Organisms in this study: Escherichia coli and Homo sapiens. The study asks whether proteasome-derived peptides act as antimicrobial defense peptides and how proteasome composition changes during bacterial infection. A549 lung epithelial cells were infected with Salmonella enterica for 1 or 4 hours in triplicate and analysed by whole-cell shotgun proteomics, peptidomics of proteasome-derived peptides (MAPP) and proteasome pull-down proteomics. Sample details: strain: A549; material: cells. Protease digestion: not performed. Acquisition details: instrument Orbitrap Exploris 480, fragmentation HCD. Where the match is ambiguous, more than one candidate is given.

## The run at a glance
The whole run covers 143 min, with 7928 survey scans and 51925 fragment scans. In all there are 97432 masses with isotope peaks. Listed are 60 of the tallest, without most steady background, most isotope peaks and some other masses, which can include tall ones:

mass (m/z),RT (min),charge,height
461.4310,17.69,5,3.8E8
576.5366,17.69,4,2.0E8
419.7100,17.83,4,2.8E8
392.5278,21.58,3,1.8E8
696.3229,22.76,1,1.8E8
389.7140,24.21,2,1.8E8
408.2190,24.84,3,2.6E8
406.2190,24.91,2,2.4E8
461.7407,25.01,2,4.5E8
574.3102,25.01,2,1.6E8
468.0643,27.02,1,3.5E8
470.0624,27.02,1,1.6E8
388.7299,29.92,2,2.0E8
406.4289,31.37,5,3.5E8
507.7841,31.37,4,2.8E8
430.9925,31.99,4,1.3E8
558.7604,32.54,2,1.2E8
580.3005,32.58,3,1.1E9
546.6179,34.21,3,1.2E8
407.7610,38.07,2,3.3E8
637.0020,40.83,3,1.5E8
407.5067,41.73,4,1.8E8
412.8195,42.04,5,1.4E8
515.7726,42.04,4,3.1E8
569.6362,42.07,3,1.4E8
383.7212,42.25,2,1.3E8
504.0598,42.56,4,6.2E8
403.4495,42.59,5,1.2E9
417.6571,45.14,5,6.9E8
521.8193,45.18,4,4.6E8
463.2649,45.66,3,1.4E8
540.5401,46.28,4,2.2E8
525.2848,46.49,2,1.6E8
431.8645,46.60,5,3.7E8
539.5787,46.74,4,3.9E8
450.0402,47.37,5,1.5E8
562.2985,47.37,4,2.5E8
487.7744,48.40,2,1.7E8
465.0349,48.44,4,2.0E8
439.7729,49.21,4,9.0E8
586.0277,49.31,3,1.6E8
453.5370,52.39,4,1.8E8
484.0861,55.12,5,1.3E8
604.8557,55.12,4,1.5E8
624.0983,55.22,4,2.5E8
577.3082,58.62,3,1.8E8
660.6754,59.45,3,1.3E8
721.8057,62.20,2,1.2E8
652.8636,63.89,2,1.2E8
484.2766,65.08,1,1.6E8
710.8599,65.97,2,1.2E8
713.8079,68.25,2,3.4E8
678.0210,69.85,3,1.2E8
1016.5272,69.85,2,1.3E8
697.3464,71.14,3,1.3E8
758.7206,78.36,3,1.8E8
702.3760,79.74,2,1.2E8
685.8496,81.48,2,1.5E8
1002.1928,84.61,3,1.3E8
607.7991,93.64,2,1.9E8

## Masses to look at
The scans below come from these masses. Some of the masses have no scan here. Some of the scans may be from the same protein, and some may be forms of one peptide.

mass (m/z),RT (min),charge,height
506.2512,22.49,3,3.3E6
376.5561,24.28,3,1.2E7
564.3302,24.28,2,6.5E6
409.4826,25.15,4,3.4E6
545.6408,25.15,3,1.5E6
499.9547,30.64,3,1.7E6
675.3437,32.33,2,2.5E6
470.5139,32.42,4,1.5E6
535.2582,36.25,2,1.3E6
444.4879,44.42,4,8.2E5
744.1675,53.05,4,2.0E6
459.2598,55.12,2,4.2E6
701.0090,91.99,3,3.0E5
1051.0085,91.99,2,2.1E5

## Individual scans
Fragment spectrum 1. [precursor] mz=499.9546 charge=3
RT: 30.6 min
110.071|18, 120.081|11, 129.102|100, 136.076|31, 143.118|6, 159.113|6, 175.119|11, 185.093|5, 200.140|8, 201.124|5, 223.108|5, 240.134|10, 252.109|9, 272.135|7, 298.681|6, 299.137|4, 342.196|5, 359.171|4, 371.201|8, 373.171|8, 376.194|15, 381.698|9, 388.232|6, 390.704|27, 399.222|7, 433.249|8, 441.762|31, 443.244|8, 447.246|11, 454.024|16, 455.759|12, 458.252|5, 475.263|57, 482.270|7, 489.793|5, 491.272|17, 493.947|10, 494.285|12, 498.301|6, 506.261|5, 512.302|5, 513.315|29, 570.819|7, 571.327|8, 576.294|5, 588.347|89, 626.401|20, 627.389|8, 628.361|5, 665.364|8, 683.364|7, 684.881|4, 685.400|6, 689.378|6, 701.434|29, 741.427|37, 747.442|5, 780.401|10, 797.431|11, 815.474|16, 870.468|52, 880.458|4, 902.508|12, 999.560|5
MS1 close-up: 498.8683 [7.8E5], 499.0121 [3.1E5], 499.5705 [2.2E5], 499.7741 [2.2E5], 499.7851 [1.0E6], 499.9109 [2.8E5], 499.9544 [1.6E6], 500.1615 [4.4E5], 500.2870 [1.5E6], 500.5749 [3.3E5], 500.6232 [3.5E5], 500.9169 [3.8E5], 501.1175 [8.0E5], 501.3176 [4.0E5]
Annotated peaks: 175.119 y(1), 185.093 internal PS, 272.135 b(2), 298.681 b(5)(2+), 299.137 internal PSN, 342.196 b(6)(2+), 359.171 y(3)-NH3, 371.201 b(3), 376.194 y(3), 390.704 b(7)-NH3(2+), 399.222 b(7)(2+), 443.244 y(8)-NH3(2+), 447.246 b(8)-NH3(2+), 455.759 b(8)(2+), 475.263 y(4), 482.270 b(4)-NH3, 493.947 precursor-H2O(3+), 494.285 precursor-NH3(3+), 512.302 b(9)(2+), 571.327 y(5)-NH3, 588.347 y(5), 701.434 y(6), 780.401 b(7)-NH3, 797.431 b(7), 815.474 y(7), 902.508 y(8), 999.560 y(9)
Peptide call: RDVKPSNILVNSR
Conf.: 99%
Protein: Dual specificity mitogen-activated protein kinase kinase 1 (MAP2K1, Q02750) (or a close relative)

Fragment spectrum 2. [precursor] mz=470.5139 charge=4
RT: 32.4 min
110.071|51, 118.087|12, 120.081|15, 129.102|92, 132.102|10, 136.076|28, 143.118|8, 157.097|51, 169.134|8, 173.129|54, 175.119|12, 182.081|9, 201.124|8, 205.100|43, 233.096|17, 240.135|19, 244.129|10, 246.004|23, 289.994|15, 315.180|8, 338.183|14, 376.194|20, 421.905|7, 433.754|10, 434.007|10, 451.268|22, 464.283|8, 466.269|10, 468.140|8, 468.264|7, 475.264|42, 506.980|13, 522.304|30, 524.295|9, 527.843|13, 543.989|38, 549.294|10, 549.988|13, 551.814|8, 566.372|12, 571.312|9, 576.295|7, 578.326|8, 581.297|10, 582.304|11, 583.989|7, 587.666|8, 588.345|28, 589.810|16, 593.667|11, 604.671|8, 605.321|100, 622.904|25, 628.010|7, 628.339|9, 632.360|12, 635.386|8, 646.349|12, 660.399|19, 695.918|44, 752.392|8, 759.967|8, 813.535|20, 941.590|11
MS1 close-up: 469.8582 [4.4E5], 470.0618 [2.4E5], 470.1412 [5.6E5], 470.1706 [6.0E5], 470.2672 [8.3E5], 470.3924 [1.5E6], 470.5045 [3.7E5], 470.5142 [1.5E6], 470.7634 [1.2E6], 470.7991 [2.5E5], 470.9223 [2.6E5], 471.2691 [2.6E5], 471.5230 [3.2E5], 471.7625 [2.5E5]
Against scan 1, the neutral mass is about 381.18 Da heavier. Recurring here: scan 1's y(1), y(3), y(4) and y(5). Moved by the same mass, divided by the ion's charge: scan 1's b(3) to 752.392 (b(6) here), b(7)(2+) to 589.810 (b(10)(2+) here), b(8)(2+) to 646.349 (b(11)(2+) here).
Annotated peaks: 110.071 imm. H, 175.119 y(1), 376.194 y(3), 475.264 y(4), 581.297 b(10)-NH3(2+), 588.345 y(5), 589.810 b(10)(2+), 646.349 b(11)(2+), 752.392 b(6)
Peptide call: IMHRDVKPSNILVNSR
Conf.: 90%
Protein: Dual specificity mitogen-activated protein kinase kinase 1 (MAP2K1, Q02750) (or a close relative)

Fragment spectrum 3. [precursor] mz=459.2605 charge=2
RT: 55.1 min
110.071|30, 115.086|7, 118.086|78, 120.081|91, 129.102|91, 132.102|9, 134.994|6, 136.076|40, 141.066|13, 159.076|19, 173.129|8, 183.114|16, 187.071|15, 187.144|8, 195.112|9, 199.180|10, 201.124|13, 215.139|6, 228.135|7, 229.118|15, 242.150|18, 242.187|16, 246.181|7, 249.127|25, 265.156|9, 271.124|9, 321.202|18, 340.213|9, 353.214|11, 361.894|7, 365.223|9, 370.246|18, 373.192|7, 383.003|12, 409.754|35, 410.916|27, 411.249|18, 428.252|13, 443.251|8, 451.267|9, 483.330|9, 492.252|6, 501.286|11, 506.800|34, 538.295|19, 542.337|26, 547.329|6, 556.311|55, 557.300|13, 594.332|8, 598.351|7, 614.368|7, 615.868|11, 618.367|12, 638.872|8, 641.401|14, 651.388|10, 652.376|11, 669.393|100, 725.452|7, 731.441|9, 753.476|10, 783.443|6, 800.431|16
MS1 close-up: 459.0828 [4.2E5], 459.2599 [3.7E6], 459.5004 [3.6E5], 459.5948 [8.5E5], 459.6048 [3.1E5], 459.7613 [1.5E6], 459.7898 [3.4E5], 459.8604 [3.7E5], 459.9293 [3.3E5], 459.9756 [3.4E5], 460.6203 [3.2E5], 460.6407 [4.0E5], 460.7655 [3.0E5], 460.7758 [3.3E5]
Annotated peaks: 118.086 y(1), 159.076 a(2), 187.071 b(2), 249.127 y(2), 370.246 internal LKQ, 373.192 internal QLM, 428.252 b(4), 483.330 internal LKQL, 501.286 internal KQLM, 538.295 b(5)-H2O, 556.311 b(5), 618.367 y(5), 641.401 a(6), 651.388 b(6)-H2O, 652.376 b(6)-NH3, 669.393 b(6), 731.441 y(6), 800.431 b(7)
Peptide call: ADLKQLMV
Conf.: 99%
Protein: Dual specificity mitogen-activated protein kinase kinase 1 (MAP2K1, Q02750)

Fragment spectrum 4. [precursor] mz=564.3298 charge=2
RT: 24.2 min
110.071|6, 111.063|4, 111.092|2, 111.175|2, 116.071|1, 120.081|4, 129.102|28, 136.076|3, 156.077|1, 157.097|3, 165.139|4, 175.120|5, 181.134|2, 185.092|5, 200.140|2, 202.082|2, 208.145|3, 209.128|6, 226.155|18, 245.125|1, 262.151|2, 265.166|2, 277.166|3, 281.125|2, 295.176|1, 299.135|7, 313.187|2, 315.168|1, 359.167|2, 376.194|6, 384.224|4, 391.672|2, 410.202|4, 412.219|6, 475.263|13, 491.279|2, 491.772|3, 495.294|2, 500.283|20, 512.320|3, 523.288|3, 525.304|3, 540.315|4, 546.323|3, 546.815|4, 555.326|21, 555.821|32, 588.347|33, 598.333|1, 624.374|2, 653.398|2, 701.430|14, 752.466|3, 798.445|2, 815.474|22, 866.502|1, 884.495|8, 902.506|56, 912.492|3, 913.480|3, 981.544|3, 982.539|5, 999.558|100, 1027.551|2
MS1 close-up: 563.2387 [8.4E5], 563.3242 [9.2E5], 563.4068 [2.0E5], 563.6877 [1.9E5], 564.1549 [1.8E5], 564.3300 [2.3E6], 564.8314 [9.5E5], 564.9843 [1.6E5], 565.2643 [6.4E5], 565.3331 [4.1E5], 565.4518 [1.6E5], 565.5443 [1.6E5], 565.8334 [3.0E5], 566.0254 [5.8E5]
Compared with scan 1, the neutral mass is about 370.20 Da lighter. The peaks in common include that scan's y(1), y(3), y(4), y(5), y(6), y(7), y(8) and y(9).
Annotated peaks: 157.097 internal PS-CO, 175.120 y(1), 185.092 internal PS, 202.082 internal SN, 208.145 b(2)-H2O, 209.128 b(2)-NH3, 226.155 b(2), 245.125 y(2)-NH3, 262.151 y(2), 281.125 internal PSN-H2O, 295.176 b(3)-H2O, 299.135 internal PSN, 313.187 b(3), 315.168 internal SNI, 359.167 y(3)-NH3, 376.194 y(3), 410.202 b(4)-NH3, 412.219 internal PSNI, 475.263 y(4), 491.279 y(9)-H2O(2+), 491.772 y(9)-NH3(2+), 500.283 y(9)(2+), 512.320 a(5), 523.288 b(5)-NH3, 525.304 internal PSNIL, 540.315 b(5), 555.326 precursor-H2O(2+), 555.821 precursor-NH3(2+), 588.347 y(5), 624.374 internal PSNILV, 653.398 b(6), 701.430 y(6), 752.466 b(7), 798.445 y(7)-NH3, 815.474 y(7), 866.502 b(8), 884.495 y(8)-H2O, 902.506 y(8), 981.544 y(9)-H2O, 982.539 y(9)-NH3, 999.558 y(9)
Peptide call: KPSNILVNSR
Conf.: 99%
Protein: Dual specificity mitogen-activated protein kinase kinase 1 (MAP2K1, Q02750) (or a close relative)

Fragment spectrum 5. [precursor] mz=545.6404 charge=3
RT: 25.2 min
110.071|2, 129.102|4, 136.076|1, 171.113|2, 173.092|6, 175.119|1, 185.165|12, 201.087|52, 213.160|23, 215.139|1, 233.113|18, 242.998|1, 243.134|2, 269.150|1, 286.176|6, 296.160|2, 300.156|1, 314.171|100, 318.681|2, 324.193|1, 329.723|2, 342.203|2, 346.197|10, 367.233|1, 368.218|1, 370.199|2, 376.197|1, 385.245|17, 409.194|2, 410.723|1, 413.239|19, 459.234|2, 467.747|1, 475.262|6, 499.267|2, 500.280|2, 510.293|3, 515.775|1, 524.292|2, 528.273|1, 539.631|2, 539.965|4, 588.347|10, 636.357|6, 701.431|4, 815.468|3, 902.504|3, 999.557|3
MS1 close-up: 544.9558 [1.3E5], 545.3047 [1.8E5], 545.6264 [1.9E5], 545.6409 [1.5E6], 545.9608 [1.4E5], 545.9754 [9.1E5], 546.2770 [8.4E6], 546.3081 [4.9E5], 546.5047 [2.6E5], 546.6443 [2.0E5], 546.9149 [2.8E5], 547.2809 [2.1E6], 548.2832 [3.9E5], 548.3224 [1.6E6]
Compared with scan 1, the neutral mass is about 137.06 Da heavier. Shared peaks include that scan's y(1), y(3), y(4), y(5), y(6), y(7), y(8) and y(9). Moved by the same mass, divided by the ion's charge: that scan's b(2) to 409.194 (b(3) here), b(6)(2+) to 410.723 (b(7)(2+) here), b(7)(2+) to 467.747 (b(8)(2+) here), b(8)(2+) to 524.292 (b(9)(2+) here).
Annotated peaks: 110.071 imm. H, 175.119 y(1), 318.681 b(5)(2+), 376.197 y(3), 409.194 b(3), 410.723 b(7)(2+), 459.234 b(8)-NH3(2+), 467.747 b(8)(2+), 475.262 y(4), 500.280 y(9)(2+), 515.775 b(9)-NH3(2+), 524.292 b(9)(2+), 539.631 precursor-H2O(3+), 539.965 precursor-NH3(3+), 588.347 y(5), 636.357 b(5), 701.431 y(6), 815.468 y(7), 902.504 y(8), 999.557 y(9)
Peptide call: HRDVKPSNILVNSR
Conf.: 99%
Protein: Dual specificity mitogen-activated protein kinase kinase 1 (MAP2K1, Q02750) (or a close relative)

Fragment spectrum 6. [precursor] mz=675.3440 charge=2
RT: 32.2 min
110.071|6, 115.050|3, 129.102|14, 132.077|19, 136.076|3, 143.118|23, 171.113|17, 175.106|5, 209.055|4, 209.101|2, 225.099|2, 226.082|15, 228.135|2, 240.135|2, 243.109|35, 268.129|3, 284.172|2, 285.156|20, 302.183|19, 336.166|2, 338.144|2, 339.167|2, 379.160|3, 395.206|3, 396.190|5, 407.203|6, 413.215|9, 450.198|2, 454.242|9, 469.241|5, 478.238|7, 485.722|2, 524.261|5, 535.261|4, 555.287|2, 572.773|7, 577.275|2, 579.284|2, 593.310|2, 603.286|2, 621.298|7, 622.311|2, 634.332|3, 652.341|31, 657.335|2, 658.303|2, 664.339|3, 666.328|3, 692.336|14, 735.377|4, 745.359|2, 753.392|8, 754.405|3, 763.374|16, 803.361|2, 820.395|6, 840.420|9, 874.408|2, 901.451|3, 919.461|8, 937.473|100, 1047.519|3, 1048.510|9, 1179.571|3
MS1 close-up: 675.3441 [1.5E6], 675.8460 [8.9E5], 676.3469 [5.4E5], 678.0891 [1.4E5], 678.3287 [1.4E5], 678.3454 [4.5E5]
Annotated peaks: 110.071 imm. H, 143.118 a(2), 171.113 b(2), 175.106 y(2), 209.101 internal HA, 228.135 y(3)-H2O, 243.109 internal NQ, 268.129 b(3)-NH3, 285.156 b(3), 336.166 internal PTH, 395.206 b(4)-H2O, 396.190 b(4)-NH3, 407.203 internal PTHA, 413.215 b(4), 454.242 y(5), 469.241 y(10)(2+), 478.238 internal PTHAA, 524.261 y(11)-H2O(2+), 535.261 internal PTHAAG, 555.287 y(6), 579.284 b(6)-H2O, 621.298 internal PSTPTH, 634.332 y(7)-H2O, 652.341 y(7), 735.377 y(8)-H2O, 753.392 y(8), 840.420 y(9), 919.461 y(10)-H2O, 937.473 y(10), 1047.519 y(11)-H2O, 1048.510 y(11)-NH3, 1179.571 y(12)
Peptide call: GLNQPSTPTHAAGV
Conf.: 99%
Protein: Dual specificity mitogen-activated protein kinase kinase 1 (MAP2K1, Q02750)

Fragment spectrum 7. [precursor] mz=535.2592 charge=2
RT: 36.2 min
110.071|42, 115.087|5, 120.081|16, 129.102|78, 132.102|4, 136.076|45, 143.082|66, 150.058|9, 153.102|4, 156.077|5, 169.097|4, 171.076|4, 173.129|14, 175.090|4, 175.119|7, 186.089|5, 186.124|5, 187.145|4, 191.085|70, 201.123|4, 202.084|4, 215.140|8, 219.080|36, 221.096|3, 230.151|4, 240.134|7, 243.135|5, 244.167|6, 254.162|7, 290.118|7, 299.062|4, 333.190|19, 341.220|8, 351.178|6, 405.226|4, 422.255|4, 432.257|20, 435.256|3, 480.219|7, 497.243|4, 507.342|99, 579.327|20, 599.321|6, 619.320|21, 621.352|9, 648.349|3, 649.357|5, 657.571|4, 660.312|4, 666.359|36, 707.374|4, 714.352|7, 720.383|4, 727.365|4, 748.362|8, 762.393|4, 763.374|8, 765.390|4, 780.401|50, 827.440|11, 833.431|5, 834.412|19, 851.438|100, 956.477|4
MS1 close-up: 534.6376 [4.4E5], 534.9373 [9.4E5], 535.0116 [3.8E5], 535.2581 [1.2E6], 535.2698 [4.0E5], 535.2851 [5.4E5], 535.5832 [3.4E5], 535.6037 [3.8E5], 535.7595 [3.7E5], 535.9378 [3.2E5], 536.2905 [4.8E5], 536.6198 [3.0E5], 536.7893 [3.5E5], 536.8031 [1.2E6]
Annotated peaks: 120.081 imm. F, 175.119 y(1), 186.089 internal AN, 191.085 a(2), 202.084 internal NS, 219.080 b(2), 290.118 b(3), 333.190 y(3), 432.257 y(4), 579.327 y(5), 648.349 y(6)-H2O, 666.359 y(6), 762.393 y(7)-H2O, 763.374 y(7)-NH3, 780.401 y(7), 833.431 y(8)-H2O, 834.412 y(8)-NH3, 851.438 y(8)
Peptide call: SMANSFVGTR
Conf.: 99%
Protein: Dual specificity mitogen-activated protein kinase kinase 1 (MAP2K1, Q02750) (or a close relative)

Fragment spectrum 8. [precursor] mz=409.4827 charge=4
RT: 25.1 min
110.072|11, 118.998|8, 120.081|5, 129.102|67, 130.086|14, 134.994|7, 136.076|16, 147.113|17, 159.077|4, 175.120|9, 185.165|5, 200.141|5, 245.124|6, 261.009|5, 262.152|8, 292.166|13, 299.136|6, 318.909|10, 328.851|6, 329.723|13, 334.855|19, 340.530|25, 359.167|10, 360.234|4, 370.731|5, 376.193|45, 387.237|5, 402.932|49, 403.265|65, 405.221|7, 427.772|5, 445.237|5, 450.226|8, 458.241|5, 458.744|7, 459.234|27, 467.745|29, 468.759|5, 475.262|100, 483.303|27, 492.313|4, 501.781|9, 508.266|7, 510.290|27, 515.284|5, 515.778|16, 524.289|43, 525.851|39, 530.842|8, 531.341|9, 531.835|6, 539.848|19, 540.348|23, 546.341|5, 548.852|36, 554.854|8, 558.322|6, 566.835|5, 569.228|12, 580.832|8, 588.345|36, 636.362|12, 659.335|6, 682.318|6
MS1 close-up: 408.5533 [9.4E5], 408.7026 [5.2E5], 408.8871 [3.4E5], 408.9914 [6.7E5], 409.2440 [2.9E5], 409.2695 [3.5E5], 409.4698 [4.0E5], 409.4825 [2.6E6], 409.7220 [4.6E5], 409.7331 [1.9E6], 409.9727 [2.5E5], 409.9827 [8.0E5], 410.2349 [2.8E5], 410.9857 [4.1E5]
The same neutral mass as scan 5, at another charge and at about the same time. The peaks in common include scan 5's b(5), b(8)(2+), b(9)(2+), y(1), y(3), y(4) and y(5).
Annotated peaks: 110.072 imm. H, 175.120 y(1), 245.124 y(2)-NH3, 262.152 y(2), 299.136 internal PSN, 359.167 y(3)-NH3, 376.193 y(3), 405.221 precursor-NH3(4+), 458.241 y(4)-NH3, 458.744 b(8)-H2O(2+), 459.234 b(8)-NH3(2+), 467.745 b(8)(2+), 475.262 y(4), 508.266 b(4), 515.284 b(9)-H2O(2+), 515.778 b(9)-NH3(2+), 524.289 b(9)(2+), 580.832 b(10)(2+), 588.345 y(5), 636.362 b(5)
Peptide call: HRDVKPSNILVNSR
Conf.: 99%
Protein: Dual specificity mitogen-activated protein kinase kinase 1 (MAP2K1, Q02750) (or a close relative)

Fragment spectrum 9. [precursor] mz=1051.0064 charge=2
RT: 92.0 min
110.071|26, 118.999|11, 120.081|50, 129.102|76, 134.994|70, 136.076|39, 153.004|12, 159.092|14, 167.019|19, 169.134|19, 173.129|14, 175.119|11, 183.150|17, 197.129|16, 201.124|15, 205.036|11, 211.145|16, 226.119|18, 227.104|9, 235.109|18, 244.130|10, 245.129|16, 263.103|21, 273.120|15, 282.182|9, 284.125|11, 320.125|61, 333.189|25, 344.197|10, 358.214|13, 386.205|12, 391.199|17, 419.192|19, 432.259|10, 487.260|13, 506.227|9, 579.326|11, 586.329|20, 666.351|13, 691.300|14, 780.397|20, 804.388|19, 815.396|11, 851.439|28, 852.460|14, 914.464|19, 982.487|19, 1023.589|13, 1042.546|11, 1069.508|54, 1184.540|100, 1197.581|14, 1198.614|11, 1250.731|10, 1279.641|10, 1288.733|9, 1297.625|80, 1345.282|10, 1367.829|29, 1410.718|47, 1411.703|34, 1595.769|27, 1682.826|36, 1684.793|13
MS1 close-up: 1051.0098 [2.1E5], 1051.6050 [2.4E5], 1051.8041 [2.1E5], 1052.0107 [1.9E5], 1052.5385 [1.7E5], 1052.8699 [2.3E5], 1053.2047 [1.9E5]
Compared with scan 7, this peptide measures about 1031.49 Da heavier. Recurring here: that scan's y(1), y(3), y(4), y(5), y(6), y(7) and y(8).
Annotated peaks: 120.081 imm. F, 175.119 y(1), 226.119 internal GVS-H2O, 235.109 a(2), 244.130 internal GVS, 263.103 b(2), 273.120 internal SGQ, 320.125 b(3), 333.189 y(3), 386.205 internal SGQL, 391.199 a(4), 419.192 b(4), 432.259 y(4), 506.227 b(5), 579.326 y(5), 666.351 y(6), 691.300 b(7), 780.397 y(7), 804.388 b(8), 851.439 y(8), 982.487 y(9), 1069.508 y(10), 1184.540 y(11), 1297.625 y(12), 1410.718 y(13), 1595.769 y(15), 1682.826 y(16)
Peptide call: DFGVSGQLIDSMANSFVGTR
Conf.: 99%
Protein: Dual specificity mitogen-activated protein kinase kinase 1 (MAP2K1, Q02750) (or a close relative)

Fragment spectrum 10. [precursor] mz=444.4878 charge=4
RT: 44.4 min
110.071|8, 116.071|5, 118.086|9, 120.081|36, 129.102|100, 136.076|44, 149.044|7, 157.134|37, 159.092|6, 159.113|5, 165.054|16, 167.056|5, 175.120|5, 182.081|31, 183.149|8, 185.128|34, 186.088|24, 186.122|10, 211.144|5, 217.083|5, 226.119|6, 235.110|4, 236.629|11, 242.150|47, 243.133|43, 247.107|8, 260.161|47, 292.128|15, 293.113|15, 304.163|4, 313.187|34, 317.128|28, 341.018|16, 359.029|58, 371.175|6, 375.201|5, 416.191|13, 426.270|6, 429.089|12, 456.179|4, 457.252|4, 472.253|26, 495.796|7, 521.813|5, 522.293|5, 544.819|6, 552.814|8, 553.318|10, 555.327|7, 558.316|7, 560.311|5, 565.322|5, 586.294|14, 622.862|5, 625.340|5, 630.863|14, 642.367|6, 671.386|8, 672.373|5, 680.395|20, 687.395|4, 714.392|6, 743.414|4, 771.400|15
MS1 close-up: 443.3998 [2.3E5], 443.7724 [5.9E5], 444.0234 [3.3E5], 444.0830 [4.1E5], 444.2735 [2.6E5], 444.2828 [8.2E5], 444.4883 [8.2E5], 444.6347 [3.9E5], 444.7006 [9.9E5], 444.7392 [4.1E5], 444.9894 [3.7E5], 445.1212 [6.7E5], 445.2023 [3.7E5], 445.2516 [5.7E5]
Annotated peaks: 120.081 imm. F, 175.120 y(1), 236.629 y(4)(2+), 304.163 y(2), 375.201 y(3), 472.253 y(4), 522.293 y(9)(2+), 586.294 y(5), 714.392 y(6)
Peptide call: QDFVNKCLIKNPAER
Conf.: 90%
Protein: Dual specificity mitogen-activated protein kinase kinase 1 (MAP2K1, Q02750)

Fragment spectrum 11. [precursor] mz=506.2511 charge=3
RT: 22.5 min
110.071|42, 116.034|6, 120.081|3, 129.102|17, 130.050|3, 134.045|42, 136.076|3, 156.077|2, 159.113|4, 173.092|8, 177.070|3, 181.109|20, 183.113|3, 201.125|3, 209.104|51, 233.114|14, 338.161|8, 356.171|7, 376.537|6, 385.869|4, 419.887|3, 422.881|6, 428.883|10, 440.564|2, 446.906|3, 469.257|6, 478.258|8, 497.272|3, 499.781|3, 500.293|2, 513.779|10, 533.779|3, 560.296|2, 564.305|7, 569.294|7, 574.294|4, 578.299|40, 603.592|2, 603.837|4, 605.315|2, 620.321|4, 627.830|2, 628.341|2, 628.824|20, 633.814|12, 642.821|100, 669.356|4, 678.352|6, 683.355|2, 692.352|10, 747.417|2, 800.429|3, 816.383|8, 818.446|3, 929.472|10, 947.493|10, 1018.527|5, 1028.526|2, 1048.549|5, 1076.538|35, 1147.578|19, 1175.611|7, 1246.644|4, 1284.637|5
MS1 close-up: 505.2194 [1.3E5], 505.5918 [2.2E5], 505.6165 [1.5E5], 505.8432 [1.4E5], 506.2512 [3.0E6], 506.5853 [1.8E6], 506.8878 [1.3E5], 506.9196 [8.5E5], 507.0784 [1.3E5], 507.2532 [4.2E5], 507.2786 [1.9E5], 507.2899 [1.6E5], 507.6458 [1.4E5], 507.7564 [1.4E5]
Annotated peaks: 110.071 imm. H, 116.034 y(1)-H2O, 120.081 imm. F, 134.045 y(1), 181.109 a(2), 209.104 b(2), 233.114 y(2), 338.161 b(3)-H2O, 356.171 b(3), 469.257 b(4), 478.258 b(8)(2+), 513.779 b(9)(2+), 569.294 b(10)-H2O(2+), 578.299 b(10)(2+), 633.814 b(11)-H2O(2+), 642.821 b(11)(2+), 683.355 b(12)-H2O(2+), 692.352 b(12)(2+), 1284.637 b(11)
Peptide call: HAFIKRSDAEEVD
Conf.: 99%
Protein: Dual specificity mitogen-activated protein kinase kinase 1 (MAP2K1, Q02750)

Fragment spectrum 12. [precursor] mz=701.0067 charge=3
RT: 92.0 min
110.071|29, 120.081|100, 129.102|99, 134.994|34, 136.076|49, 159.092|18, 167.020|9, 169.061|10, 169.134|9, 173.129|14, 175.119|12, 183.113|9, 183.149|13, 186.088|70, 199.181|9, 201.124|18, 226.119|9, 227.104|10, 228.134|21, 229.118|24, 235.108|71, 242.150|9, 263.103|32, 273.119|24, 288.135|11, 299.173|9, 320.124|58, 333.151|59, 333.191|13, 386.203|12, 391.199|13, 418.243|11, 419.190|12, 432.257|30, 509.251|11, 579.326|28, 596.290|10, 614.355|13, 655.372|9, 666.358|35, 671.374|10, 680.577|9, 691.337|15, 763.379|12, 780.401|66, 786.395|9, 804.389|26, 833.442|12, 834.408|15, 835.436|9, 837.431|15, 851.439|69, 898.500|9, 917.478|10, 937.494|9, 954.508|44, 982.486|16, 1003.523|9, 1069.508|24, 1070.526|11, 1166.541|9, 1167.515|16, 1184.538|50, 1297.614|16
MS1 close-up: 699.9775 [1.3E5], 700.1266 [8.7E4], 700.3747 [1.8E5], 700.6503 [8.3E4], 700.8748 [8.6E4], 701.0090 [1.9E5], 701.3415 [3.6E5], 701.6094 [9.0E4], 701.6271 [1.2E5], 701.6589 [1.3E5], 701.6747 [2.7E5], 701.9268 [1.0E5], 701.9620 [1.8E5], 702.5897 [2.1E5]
The same neutral mass as scan 9, at another charge and at about the same time. The peaks in common include scan 9's y(5), y(6), y(7), y(8), y(9), y(10), y(11) and y(12).
Annotated peaks: 120.081 imm. F, 175.119 y(1), 186.088 internal GQ, 201.124 internal ID-CO, 229.118 internal ID, 235.108 a(2), 242.150 internal QL, 263.103 b(2), 273.119 internal SGQ, 299.173 internal GQL, 320.124 b(3), 333.191 y(3), 386.203 internal SGQL, 391.199 a(4), 419.190 b(4), 432.257 y(4), 579.326 y(5), 666.358 y(6), 763.379 y(7)-NH3, 780.401 y(7), 804.389 b(8), 834.408 y(8)-NH3, 851.439 y(8), 917.478 b(9), 982.486 y(9), 1069.508 y(10), 1167.515 y(11)-NH3, 1184.538 y(11), 1297.614 y(12)
Peptide call: DFGVSGQLIDSMANSFVGTR
Conf.: 99%
Protein: Dual specificity mitogen-activated protein kinase kinase 1 (MAP2K1, Q02750) (or a close relative)

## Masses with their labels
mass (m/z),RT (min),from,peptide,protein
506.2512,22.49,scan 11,HAFIKRSDAEEVD,MAP2K1
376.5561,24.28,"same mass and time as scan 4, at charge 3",KPSNILVNSR,MAP2K1 (or a close relative)
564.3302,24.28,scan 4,KPSNILVNSR,MAP2K1 (or a close relative)
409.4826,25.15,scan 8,HRDVKPSNILVNSR,MAP2K1 (or a close relative)
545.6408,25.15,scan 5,HRDVKPSNILVNSR,MAP2K1 (or a close relative)
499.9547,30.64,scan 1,RDVKPSNILVNSR,MAP2K1 (or a close relative)
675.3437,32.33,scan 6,GLNQPSTPTHAAGV,MAP2K1
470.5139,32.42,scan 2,IMHRDVKPSNILVNSR,MAP2K1 (or a close relative)
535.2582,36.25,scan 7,SMANSFVGTR,MAP2K1 (or a close relative)
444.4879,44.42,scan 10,QDFVNKCLIKNPAER,MAP2K1
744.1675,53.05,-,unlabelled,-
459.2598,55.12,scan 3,ADLKQLMV,MAP2K1
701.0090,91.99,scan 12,DFGVSGQLIDSMANSFVGTR,MAP2K1 (or a close relative)
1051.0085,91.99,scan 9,DFGVSGQLIDSMANSFVGTR,MAP2K1 (or a close relative)

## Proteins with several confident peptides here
- Scans 1, 2, 3, 4, 5, 6, 7, 8, 9, 10, 11 and 12: 10 peptides of Dual specificity mitogen-activated protein kinase kinase 1 (MAP2K1, Q02750). These scans cover residues 186-201, 208-227, 335-370 and 380-393 of its 393 residues. 6 of the peptides could also come from a close relative.